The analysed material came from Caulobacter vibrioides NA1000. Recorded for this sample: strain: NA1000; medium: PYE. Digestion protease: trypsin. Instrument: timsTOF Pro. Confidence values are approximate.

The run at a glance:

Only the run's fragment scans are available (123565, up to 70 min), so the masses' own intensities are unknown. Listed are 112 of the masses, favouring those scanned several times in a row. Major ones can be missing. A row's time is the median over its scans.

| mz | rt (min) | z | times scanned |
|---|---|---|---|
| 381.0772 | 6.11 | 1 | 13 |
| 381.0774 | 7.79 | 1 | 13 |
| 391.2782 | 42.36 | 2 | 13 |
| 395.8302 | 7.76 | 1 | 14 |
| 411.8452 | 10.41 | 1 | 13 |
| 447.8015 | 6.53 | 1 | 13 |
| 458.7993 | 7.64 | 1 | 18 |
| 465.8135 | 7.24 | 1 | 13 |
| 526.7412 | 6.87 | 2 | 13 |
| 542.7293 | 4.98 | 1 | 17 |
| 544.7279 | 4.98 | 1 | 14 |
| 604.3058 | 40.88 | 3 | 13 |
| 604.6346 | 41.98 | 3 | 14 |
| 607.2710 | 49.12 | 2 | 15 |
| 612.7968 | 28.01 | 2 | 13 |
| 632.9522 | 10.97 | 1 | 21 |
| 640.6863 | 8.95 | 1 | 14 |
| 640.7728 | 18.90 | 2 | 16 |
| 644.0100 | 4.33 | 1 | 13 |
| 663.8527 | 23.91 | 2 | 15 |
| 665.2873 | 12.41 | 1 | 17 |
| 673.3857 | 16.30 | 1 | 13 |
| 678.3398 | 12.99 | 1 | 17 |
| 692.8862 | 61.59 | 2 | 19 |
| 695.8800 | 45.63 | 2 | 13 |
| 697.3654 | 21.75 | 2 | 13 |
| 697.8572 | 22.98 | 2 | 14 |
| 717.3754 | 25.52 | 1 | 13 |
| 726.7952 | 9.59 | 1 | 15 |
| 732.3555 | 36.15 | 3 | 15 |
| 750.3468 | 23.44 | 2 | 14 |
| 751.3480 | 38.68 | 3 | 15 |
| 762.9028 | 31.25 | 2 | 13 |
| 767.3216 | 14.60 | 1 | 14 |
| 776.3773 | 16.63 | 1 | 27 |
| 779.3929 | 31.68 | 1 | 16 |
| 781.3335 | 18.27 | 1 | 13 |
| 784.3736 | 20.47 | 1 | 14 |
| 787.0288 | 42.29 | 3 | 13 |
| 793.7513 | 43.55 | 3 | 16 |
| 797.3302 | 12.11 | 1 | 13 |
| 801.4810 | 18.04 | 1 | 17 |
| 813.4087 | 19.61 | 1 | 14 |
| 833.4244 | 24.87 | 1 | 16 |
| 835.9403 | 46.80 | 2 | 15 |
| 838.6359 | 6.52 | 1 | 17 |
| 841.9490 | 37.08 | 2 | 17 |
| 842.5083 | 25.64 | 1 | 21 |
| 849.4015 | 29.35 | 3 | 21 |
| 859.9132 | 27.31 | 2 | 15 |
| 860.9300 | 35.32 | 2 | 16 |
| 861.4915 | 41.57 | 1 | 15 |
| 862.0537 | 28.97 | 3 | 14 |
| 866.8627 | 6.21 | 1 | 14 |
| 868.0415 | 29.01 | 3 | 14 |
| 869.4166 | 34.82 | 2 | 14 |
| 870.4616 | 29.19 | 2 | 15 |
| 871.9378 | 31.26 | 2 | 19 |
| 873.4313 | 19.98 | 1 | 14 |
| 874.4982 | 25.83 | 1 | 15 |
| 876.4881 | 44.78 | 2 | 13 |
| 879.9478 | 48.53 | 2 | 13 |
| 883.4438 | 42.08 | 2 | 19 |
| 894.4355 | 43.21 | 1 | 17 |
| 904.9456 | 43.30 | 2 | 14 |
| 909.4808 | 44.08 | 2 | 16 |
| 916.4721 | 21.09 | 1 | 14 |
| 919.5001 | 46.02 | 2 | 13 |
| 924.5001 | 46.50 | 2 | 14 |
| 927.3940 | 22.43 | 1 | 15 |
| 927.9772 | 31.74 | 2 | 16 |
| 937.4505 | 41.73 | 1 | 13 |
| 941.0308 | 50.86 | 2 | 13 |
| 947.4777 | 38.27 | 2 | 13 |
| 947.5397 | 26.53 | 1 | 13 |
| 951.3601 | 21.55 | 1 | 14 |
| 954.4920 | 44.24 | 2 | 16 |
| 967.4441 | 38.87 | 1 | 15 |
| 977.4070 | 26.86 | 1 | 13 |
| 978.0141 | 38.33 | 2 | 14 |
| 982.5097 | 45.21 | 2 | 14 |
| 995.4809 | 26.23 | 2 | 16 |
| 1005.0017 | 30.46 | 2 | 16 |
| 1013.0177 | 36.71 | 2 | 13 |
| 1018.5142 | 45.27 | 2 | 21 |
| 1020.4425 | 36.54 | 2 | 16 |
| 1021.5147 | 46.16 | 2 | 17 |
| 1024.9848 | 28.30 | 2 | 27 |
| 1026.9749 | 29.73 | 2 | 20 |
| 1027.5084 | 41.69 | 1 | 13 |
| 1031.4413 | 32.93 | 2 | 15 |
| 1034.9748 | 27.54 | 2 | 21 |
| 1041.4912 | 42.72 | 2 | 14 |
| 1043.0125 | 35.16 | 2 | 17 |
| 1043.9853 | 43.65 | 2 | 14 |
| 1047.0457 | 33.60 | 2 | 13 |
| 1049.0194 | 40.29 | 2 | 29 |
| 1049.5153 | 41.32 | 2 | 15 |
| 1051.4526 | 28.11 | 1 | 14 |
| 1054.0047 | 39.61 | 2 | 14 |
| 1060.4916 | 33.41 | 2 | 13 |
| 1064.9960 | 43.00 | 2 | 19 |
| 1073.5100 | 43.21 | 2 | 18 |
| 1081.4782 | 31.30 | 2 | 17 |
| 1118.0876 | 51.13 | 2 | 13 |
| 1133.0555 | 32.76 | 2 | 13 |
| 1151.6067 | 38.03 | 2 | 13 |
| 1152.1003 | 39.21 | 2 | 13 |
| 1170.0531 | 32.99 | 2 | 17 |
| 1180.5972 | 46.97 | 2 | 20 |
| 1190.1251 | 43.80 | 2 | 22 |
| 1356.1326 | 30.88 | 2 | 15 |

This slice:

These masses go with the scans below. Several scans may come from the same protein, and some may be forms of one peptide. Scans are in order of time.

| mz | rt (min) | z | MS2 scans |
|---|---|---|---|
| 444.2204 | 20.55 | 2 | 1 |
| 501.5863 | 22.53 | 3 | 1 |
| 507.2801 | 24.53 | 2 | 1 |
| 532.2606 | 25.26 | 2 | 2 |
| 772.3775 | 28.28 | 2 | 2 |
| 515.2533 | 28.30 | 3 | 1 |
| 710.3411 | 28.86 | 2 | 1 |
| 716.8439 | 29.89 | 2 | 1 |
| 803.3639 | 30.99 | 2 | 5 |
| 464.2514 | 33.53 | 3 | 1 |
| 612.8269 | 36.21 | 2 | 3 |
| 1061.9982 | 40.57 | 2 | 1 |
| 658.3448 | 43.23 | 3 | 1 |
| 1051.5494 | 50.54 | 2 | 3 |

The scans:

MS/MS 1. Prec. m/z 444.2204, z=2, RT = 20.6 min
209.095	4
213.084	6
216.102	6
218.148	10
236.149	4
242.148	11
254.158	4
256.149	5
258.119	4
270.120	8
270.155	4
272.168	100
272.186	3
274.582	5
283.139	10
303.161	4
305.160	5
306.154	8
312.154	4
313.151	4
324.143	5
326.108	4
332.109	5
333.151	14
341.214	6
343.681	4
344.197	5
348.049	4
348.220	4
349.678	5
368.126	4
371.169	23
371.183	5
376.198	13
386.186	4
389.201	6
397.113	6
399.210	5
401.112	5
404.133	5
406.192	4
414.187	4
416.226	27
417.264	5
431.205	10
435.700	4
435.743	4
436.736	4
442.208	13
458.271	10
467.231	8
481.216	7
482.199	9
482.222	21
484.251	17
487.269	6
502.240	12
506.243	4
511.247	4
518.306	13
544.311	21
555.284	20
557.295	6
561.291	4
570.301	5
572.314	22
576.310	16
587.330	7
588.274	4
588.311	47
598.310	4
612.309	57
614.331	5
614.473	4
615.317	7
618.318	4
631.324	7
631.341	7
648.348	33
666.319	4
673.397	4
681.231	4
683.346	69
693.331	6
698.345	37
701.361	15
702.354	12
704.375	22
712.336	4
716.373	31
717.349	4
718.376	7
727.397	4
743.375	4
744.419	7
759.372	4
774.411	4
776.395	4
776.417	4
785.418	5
Annotation:
ion	m/z
y2 +PR	272.168
y4 +PD	484.251
y5 +A	555.284
y6 +G	612.309
y7 +A	683.346
b4	333.151
y2-H2O	254.158
y4-NH3	467.231
y7-NH3	666.319
b3-H2O	258.119
b5-H2O	386.186
a4	305.160
prec-NH3^2	435.700
Interpretation: GFAGAPDPR
Conf.: more likely than not
Protein: Uncharacterized protein (CCNA_02764, A0A0H3C9X9), if the peptide is right

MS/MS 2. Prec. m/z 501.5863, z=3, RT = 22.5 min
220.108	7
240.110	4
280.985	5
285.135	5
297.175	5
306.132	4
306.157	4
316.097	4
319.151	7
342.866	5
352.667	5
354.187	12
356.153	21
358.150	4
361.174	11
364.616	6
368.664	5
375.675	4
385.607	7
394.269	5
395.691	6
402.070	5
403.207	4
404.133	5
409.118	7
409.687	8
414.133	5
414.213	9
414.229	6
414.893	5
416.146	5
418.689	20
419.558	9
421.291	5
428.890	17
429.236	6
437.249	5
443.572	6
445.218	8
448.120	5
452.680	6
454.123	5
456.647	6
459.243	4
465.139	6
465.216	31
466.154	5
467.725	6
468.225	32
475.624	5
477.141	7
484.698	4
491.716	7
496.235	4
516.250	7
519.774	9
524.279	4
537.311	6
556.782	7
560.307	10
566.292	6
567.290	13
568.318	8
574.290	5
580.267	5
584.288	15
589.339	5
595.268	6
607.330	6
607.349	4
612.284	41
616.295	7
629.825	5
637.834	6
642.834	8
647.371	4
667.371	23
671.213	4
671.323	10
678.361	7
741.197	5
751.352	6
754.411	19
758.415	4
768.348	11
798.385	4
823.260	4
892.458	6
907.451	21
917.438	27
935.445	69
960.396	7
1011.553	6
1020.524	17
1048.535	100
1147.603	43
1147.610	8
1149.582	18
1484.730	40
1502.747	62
Annotation:
ion	m/z
y3 +HAE	356.153
y5 +LV	568.318
y6 +V	667.371
y7 +S	754.411
y9^2 +FH	519.774
b4	465.216
b5 +F	612.284
b7^2 +HS	418.689
b8 +V	935.445
b8^2	468.225
b9 +L	1048.535
b10 +V	1147.603
b11^2 +H	642.834
b12^2 +A	678.361
y9-H2O	1020.524
y10-NH3	1149.582
b3-H2O	319.151
b5-NH3	595.268
b7-H2O^2	409.687
b8-H2O	917.438
b9-NH3^2	516.250
a8	907.451
prec	1502.747
internal FH	285.135
internal HSVL	437.249
Interpretation: HAQQFHSVLVHAE
Conf.: almost certain
Protein: Uncharacterized protein (CCNA_02764, A0A0H3C9X9)

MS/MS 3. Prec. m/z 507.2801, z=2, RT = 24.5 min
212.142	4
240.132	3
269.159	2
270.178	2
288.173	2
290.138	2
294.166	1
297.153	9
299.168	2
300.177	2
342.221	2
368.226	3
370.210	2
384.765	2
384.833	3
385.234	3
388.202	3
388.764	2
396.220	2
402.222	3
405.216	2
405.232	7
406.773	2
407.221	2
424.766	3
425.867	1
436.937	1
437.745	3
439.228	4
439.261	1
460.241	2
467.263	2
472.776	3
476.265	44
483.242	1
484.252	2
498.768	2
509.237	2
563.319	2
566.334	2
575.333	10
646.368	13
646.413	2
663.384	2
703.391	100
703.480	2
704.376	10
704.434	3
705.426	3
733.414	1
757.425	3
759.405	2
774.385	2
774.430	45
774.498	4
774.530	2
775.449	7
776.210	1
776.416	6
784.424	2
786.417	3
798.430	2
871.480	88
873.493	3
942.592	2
Annotation:
ion	m/z
y3 +VMR	405.232
y4 +A	476.265
y5 +V	575.333
y5^2	288.173
y6 +A	646.368
y7 +G	703.391
y8 +A	774.430
y9 +P	871.480
b3 +AAP	240.132
b6 +AGA	439.228
y3-NH3	388.202
a3	212.142
prec-NH3^2	498.768
internal VAV	270.178
internal APAG	297.153
internal PAGAV	396.220
internal PAGAVA	467.263
Interpretation: AAPAGAVAVMR
Conf.: almost certain
Protein: Major facilitator superfamily transporter (CCNA_00025, A0A0H3C3L7)

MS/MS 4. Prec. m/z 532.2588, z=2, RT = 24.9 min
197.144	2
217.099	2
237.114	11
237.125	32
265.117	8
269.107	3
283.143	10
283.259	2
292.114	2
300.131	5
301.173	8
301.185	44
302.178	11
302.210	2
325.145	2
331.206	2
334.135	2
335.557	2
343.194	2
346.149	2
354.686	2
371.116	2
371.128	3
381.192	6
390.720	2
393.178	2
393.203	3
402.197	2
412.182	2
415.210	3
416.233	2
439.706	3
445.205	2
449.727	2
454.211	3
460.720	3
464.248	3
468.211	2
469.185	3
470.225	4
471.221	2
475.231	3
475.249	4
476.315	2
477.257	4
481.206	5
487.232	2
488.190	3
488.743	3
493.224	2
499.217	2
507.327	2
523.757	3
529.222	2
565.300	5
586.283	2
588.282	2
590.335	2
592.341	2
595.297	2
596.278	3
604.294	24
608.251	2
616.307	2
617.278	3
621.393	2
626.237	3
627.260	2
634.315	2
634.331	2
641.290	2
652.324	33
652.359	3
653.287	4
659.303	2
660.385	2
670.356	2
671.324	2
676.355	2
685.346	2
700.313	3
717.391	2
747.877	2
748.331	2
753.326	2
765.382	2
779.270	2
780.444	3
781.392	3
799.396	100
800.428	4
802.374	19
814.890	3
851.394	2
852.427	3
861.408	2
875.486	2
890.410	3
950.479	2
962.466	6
Annotation:
ion	m/z
y3 +PGK	301.185
y4 +Y	464.248
y5 +T	565.300
y6 +S	652.324
y7 +F	799.396
y8 +Y	962.466
b2 +TY	265.117
b3 +F	412.182
b4 +S	499.217
y6-H2O	634.315
y7-H2O	781.392
b4-H2O	481.206
a2	237.125
a4	471.221
Interpretation: TYFSTYPGK
Conf.: almost certain
Protein: Acetyl-coenzyme A synthetase (acsA, Q9A2I0)

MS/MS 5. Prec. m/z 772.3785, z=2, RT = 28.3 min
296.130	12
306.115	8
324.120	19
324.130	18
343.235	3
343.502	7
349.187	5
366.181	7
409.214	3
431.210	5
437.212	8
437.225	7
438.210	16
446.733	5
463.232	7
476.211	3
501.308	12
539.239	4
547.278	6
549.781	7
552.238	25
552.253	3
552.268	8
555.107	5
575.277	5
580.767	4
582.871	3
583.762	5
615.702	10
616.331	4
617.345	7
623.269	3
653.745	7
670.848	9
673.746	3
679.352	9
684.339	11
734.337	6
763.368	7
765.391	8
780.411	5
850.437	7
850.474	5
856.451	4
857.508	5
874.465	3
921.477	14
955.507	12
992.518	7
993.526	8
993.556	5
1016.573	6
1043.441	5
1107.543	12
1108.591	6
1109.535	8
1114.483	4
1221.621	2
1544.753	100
Annotation:
ion	m/z
y5	501.308
y6 +D	616.331
y8 +AY	850.437
y9 +A	921.477
y10 +A	992.518
y11 +D	1107.543
y13^2 +HI	679.352
b3 +DAH	324.130
b4 +I	437.212
b5 +D	552.238
b6 +A	623.269
b10	1043.441
b11 +A	1114.483
b3-H2O	306.115
a3	296.130
prec-H2O^2	763.368
y10 iso1	993.526
Interpretation: DAHIDAAAYDAALAR
Conf.: almost certain
Protein: Acetyl-coenzyme A synthetase (acsA, Q9A2I0)

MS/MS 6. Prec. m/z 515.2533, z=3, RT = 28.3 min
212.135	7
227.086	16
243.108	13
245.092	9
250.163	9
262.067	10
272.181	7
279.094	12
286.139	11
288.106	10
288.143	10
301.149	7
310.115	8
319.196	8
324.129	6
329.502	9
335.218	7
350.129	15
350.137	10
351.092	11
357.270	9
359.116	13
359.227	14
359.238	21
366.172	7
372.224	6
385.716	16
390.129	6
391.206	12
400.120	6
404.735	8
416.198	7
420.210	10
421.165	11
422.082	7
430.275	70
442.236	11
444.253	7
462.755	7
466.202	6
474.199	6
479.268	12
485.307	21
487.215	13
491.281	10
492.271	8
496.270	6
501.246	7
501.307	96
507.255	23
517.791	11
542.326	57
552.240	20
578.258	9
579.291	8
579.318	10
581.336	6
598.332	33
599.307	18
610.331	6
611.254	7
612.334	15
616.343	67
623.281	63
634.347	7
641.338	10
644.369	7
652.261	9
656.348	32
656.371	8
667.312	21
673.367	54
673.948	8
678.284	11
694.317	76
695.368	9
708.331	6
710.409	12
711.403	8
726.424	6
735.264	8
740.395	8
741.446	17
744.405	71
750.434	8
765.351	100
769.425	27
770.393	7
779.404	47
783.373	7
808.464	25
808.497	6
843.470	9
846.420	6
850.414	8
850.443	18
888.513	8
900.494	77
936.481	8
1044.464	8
The same neutral mass as scan 5, in a different charge state and at about the same time. Recurring here: that scan's b3, b5, b6, y5, y6 and y8.
Annotation:
ion	m/z
y3 +LAR	359.238
y4 +A	430.275
y5 +A	501.307
y6 +D	616.343
y7 +Y	779.404
y8 +A	850.443
b3 +DAH	324.129
b5 +ID	552.240
b6 +A	623.281
b7 +A	694.317
b8 +A	765.351
y6-H2O	598.332
y6-NH3	599.307
Interpretation: DAHIDAAAYDAALAR
Conf.: almost certain
Protein: Acetyl-coenzyme A synthetase (acsA, Q9A2I0)

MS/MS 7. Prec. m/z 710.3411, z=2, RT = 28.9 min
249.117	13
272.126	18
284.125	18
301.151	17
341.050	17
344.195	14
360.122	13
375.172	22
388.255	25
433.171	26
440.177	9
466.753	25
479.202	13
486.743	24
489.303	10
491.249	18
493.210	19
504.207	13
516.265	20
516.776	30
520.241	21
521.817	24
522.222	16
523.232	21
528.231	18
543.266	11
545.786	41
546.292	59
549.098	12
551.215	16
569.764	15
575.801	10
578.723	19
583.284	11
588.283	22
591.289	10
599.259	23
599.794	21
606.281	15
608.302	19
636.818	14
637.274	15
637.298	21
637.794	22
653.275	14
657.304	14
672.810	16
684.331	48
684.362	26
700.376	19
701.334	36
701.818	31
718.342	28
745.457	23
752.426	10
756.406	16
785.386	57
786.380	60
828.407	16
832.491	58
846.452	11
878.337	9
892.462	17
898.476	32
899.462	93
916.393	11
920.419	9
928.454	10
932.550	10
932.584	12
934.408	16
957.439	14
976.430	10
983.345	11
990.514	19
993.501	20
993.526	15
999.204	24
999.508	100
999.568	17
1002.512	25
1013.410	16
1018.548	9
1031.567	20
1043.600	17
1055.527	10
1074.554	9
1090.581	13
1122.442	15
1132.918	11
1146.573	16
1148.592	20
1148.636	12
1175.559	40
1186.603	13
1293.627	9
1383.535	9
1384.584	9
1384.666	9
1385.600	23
Annotation:
ion	m/z
y5	528.231
y6 +R	684.331
y7 +T	785.386
y8 +L	898.476
y9 +T	999.508
y10 +F	1146.573
b5	522.222
b8 +LTR	892.462
b11 +PDA	1175.559
b11^2	588.283
b12^2 +P	636.818
y9-H2O^2	491.249
y11-H2O^2	608.302
b5-H2O	504.207
b7-H2O	718.342
b9-NH3^2	486.743
prec-H2O^2	701.334
prec-NH3^2	701.818
internal PDA	284.125
Interpretation: ADSFTLTRPDAPE
Conf.: almost certain
Protein: Conserved hypothetical membrane protein (CCNA_03742, A0A0H3CCC7)

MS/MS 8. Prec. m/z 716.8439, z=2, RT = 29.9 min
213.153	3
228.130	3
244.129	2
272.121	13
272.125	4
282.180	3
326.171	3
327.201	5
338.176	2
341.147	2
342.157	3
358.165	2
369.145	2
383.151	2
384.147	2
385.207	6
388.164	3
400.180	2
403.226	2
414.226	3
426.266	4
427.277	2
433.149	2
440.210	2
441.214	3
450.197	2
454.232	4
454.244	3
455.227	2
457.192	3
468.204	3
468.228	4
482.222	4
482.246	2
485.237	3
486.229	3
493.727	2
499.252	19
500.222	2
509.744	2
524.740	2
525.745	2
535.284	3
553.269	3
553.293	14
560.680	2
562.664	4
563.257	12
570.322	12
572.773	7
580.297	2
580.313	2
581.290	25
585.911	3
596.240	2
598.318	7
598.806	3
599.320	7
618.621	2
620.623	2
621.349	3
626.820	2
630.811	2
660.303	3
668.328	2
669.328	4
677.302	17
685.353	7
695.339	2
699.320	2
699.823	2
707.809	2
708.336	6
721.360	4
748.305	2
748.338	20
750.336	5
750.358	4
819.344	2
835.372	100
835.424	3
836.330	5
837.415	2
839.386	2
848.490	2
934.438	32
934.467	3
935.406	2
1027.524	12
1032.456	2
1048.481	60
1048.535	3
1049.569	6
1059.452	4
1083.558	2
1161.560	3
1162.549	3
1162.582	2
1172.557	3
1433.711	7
Annotation:
ion	m/z
y3 +IDR	403.226
y4 +C(cam)	563.257
y5 +N	677.302
y6 +A	748.338
y7 +S	835.372
y8 +V	934.438
y9 +N	1048.481
y9^2	524.740
y10 +L	1161.560
y10^2	581.290
y11^2 +V	630.811
b3 +DGV	272.125
b4 +L	385.207
b5 +N	499.252
b6 +V	598.318
b7 +S	685.353
y10-NH3^2	572.773
b5-NH3	482.222
b6-H2O	580.313
b7-NH3	668.328
a3	244.129
a6	570.322
prec-NH3^2	708.336
internal VLN	327.201
internal NC(cam)I	388.164
internal SANC(cam)	433.149
Interpretation: DGVLNVSANC(cam)IDR
Conf.: almost certain
Protein: Acetyl-coenzyme A synthetase (acsA, Q9A2I0)

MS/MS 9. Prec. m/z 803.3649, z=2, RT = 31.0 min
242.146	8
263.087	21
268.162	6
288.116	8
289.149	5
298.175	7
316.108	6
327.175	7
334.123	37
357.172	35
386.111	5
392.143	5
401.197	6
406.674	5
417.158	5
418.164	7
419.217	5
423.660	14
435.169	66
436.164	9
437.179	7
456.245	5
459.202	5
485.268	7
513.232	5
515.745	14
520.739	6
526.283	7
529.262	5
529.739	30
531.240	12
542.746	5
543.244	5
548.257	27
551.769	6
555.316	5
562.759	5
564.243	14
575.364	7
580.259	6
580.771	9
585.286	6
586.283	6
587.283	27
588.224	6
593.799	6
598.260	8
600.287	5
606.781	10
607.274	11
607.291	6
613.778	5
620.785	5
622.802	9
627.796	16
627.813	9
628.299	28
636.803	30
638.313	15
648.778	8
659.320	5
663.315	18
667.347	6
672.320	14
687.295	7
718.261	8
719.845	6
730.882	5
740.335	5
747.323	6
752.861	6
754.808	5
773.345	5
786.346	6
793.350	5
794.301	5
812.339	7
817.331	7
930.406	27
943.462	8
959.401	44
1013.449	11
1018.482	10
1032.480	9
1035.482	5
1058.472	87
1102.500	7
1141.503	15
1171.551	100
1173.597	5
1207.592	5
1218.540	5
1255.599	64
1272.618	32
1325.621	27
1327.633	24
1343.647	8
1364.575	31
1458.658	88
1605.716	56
Annotation:
ion	m/z
y2 +DE	263.087
y3 +A	334.123
y4 +T	435.169
y5 +I	548.257
y9	1018.482
y12 +DC(cam)A	1364.575
b2 +IQ	242.146
b3 +D	357.172
b7	812.339
b7^2	406.674
b8 +F	959.401
b9 +V	1058.472
b9^2	529.739
b10 +I	1171.551
b10^2	586.283
b11 +T	1272.618
b11^2	636.803
b12 +A	1343.647
b12^2	672.320
b13 +D	1458.658
y3-H2O	316.108
y4-H2O	417.158
b9-H2O^2	520.739
b11-NH3	1255.599
b11-H2O^2	627.796
b11-NH3^2	628.299
b12-H2O	1325.621
b12-H2O^2	663.315
prec	1605.716
internal TAD	288.116
Interpretation: IQDC(cam)ASHFVITADE
Conf.: almost certain
Protein: Acetyl-coenzyme A synthetase (acsA, Q9A2I0)

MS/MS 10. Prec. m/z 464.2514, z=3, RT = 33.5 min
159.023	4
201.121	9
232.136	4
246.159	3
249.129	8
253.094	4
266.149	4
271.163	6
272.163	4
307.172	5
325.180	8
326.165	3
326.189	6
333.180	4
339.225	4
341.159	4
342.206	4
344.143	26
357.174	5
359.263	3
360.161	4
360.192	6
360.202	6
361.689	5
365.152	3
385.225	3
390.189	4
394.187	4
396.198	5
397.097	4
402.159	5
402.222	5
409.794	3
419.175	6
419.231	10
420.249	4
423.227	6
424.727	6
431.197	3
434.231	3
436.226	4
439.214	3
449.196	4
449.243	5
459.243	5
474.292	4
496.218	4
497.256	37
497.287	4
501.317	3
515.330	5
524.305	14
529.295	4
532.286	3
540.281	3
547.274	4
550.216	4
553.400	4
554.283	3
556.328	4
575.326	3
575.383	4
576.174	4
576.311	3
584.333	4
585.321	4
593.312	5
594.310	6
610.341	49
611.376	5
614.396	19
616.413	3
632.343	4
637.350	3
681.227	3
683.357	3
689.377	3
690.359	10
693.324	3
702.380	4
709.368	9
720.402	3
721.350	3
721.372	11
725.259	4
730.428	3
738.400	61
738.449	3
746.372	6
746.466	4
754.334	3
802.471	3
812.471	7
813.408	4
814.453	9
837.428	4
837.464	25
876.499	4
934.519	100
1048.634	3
Annotation:
ion	m/z
y2 +AR	246.159
y3 +N	360.202
y4 +H	497.256
y4^2	249.129
y5 +I	610.341
y6 +Q	738.400
y7 +V	837.464
y7^2	419.231
y8 +P	934.519
y9^2 +L	524.305
b3 +DLD	344.143
b5 +LP	554.283
y5-NH3	593.312
y6-NH3	721.372
y8-NH3^2	459.243
b4-H2O	439.214
a2	201.121
internal IHNA	436.226
internal PVQIH	575.326
Interpretation: DLDLPVQIHNAR
Conf.: almost certain
Protein: Ribosomal RNA small subunit methyltransferase G (rsmG, B8GW32)

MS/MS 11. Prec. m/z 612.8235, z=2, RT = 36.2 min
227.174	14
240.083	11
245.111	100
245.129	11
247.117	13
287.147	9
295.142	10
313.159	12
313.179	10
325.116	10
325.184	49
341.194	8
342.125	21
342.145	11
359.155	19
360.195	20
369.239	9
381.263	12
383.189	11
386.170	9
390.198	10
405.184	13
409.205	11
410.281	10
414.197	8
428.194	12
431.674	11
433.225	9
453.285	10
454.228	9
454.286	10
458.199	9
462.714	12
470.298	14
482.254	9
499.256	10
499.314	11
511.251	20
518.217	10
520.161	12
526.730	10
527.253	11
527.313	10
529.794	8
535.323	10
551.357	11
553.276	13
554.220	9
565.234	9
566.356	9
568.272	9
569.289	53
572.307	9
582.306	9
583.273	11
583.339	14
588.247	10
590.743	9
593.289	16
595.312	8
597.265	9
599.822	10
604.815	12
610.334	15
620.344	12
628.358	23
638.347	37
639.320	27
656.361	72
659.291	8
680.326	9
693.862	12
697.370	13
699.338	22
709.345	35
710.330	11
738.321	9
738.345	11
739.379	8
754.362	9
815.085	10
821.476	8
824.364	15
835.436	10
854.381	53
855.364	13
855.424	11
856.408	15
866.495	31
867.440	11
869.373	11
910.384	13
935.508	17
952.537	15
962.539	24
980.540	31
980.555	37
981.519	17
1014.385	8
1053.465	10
Annotation:
ion	m/z
y2 +PE	245.111
y3 +N	359.155
y5 +PI	569.289
b2 +LL	227.174
b5 +GSV	470.298
b6 +G	527.313
b7 +E	656.361
b9 +PI	866.495
b10 +N	980.540
y3-NH3	342.125
y4-H2O	454.228
y6-H2O	680.326
y7-NH3	738.321
b7-H2O	638.347
b10-H2O	962.539
a10	952.537
internal PIN	325.184
internal VGEP	383.189
Interpretation: LLGSVGEPINPE
Conf.: about even
Not ruled out: ILGSVGEPINPE - about even
Protein: Acetyl-coenzyme A synthetase (acsA, Q9A2I0)

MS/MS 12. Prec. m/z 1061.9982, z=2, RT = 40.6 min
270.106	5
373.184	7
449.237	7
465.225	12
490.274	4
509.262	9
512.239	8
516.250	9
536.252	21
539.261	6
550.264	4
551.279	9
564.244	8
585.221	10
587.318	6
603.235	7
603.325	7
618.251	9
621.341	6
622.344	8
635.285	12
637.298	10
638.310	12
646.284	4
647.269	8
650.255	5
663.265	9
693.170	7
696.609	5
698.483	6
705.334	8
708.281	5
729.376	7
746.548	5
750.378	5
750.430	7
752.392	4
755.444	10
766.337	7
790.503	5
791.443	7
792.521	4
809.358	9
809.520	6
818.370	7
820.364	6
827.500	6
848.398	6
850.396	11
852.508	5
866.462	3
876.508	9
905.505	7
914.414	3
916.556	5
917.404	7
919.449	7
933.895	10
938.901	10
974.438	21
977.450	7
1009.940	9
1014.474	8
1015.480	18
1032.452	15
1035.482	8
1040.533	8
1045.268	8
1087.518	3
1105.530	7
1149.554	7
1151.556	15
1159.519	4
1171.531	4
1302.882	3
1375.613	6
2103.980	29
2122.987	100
Annotation:
ion	m/z
y7	705.334
y8 +D	820.364
y9 +P	917.404
y10 +G	974.438
y11 +L	1087.518
b4	373.184
b5 +Y	536.252
b7 +LT	750.378
b11	1149.554
prec	2122.987
Interpretation: MVAAYLTGDNLGPDAAAMDAR
Conf.: highly likely
Protein: DadA-related amino acid oxidase (CCNA_02414, A0A0H3C908)

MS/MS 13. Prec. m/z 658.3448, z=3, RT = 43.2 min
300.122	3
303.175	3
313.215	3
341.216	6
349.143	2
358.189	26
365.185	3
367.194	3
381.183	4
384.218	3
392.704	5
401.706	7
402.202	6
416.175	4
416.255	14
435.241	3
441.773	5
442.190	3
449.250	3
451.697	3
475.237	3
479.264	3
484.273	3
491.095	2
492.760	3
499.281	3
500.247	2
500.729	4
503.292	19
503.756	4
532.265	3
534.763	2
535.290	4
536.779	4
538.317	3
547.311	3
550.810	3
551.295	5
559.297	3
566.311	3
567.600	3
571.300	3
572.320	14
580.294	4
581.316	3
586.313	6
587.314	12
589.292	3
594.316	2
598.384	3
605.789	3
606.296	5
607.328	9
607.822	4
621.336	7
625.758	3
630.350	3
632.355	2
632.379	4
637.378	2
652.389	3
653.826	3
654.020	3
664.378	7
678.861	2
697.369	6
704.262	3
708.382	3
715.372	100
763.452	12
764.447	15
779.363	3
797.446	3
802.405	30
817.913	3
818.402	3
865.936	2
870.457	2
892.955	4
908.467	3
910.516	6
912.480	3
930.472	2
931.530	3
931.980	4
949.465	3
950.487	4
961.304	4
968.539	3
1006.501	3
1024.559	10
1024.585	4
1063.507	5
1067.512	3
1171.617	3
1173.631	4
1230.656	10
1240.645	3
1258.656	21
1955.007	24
Annotation:
ion	m/z
y3 +AGR	303.175
y4 +I	416.255
y5 +S	503.292
y7 +PD	715.372
y7^2	358.189
y8 +S	802.405
y8^2	401.706
y9 +F	949.465
y9^2	475.237
y10 +G	1006.501
y10^2	503.756
y11 +G	1063.507
y11^2	532.265
y12^2 +F	605.789
y19^2	930.472
b4	341.216
b7 +HSV	664.378
b8 +V	763.452
b9 +F	910.516
b10^2 +G	484.273
b11 +G	1024.559
b12 +F	1171.617
b12^2	586.313
b13 +S	1258.656
y7-H2O	697.369
y8-H2O^2	392.704
y18-H2O^2	892.955
b13-H2O	1240.645
a13	1230.656
Interpretation: IGAVHSVVFGGFSPDSIAGR
Conf.: almost certain
Protein: Acetyl-coenzyme A synthetase (acsA, Q9A2I0)

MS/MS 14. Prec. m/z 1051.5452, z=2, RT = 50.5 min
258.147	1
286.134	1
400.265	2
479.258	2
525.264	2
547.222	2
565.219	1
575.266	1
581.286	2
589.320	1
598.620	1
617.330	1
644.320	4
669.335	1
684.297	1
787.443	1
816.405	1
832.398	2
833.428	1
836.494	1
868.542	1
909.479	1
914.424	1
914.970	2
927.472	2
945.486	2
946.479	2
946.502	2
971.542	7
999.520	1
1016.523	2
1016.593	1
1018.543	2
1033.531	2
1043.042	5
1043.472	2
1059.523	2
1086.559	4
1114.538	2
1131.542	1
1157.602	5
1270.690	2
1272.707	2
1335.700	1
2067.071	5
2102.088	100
Annotation:
ion	m/z
y5	589.320
y7 +VV	787.443
y9 +PS	971.542
y10 +D	1086.559
y11 +A	1157.602
y12 +L	1270.690
b3 +LGS	258.147
b7	644.320
b9 +ST	832.398
b10 +L	945.486
b11 +A	1016.523
b12 +D	1131.542
b6-H2O	525.264
b10-H2O	927.472
prec-NH3^2	1043.042
prec	2102.088
Interpretation: LGSLGDTSTLADPSVVDDLVK
Conf.: highly likely
Protein: Acetyl-coenzyme A synthetase (acsA, Q9A2I0)

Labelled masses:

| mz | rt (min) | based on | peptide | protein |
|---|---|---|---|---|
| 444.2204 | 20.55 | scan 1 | GFAGAPDPR (uncertain) | Uncharacterized protein (A0A0H3C9X9), if the peptide is right |
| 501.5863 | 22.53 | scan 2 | HAQQFHSVLVHAE | Uncharacterized protein (A0A0H3C9X9) |
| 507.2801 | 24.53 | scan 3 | AAPAGAVAVMR | Major facilitator superfamily transporter (A0A0H3C3L7) |
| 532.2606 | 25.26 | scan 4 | TYFSTYPGK | acsA |
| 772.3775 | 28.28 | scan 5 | DAHIDAAAYDAALAR | acsA |
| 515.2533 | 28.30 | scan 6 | DAHIDAAAYDAALAR | acsA |
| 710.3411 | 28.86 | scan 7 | ADSFTLTRPDAPE | Conserved hypothetical membrane protein (A0A0H3CCC7) |
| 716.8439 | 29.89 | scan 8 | DGVLNVSANC(cam)IDR | acsA |
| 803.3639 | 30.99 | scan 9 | IQDC(cam)ASHFVITADE | acsA |
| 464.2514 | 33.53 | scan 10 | DLDLPVQIHNAR | rsmG |
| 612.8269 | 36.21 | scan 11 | LLGSVGEPINPE (I or L uncertain) | acsA |
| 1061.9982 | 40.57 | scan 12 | MVAAYLTGDNLGPDAAAMDAR | DadA-related amino acid oxidase (A0A0H3C908) |
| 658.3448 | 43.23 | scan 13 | IGAVHSVVFGGFSPDSIAGR | acsA |
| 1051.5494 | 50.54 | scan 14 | LGSLGDTSTLADPSVVDDLVK | acsA |

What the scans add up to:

- Scans 4, 5, 6, 8, 9, 11, 13 and 14: 7 peptides of Acetyl-coenzyme A synthetase (acsA, Q9A2I0). These scans cover residues 17-31, 73-85, 156-189, 381-392, 486-494 and 622-642 of its 647 residues.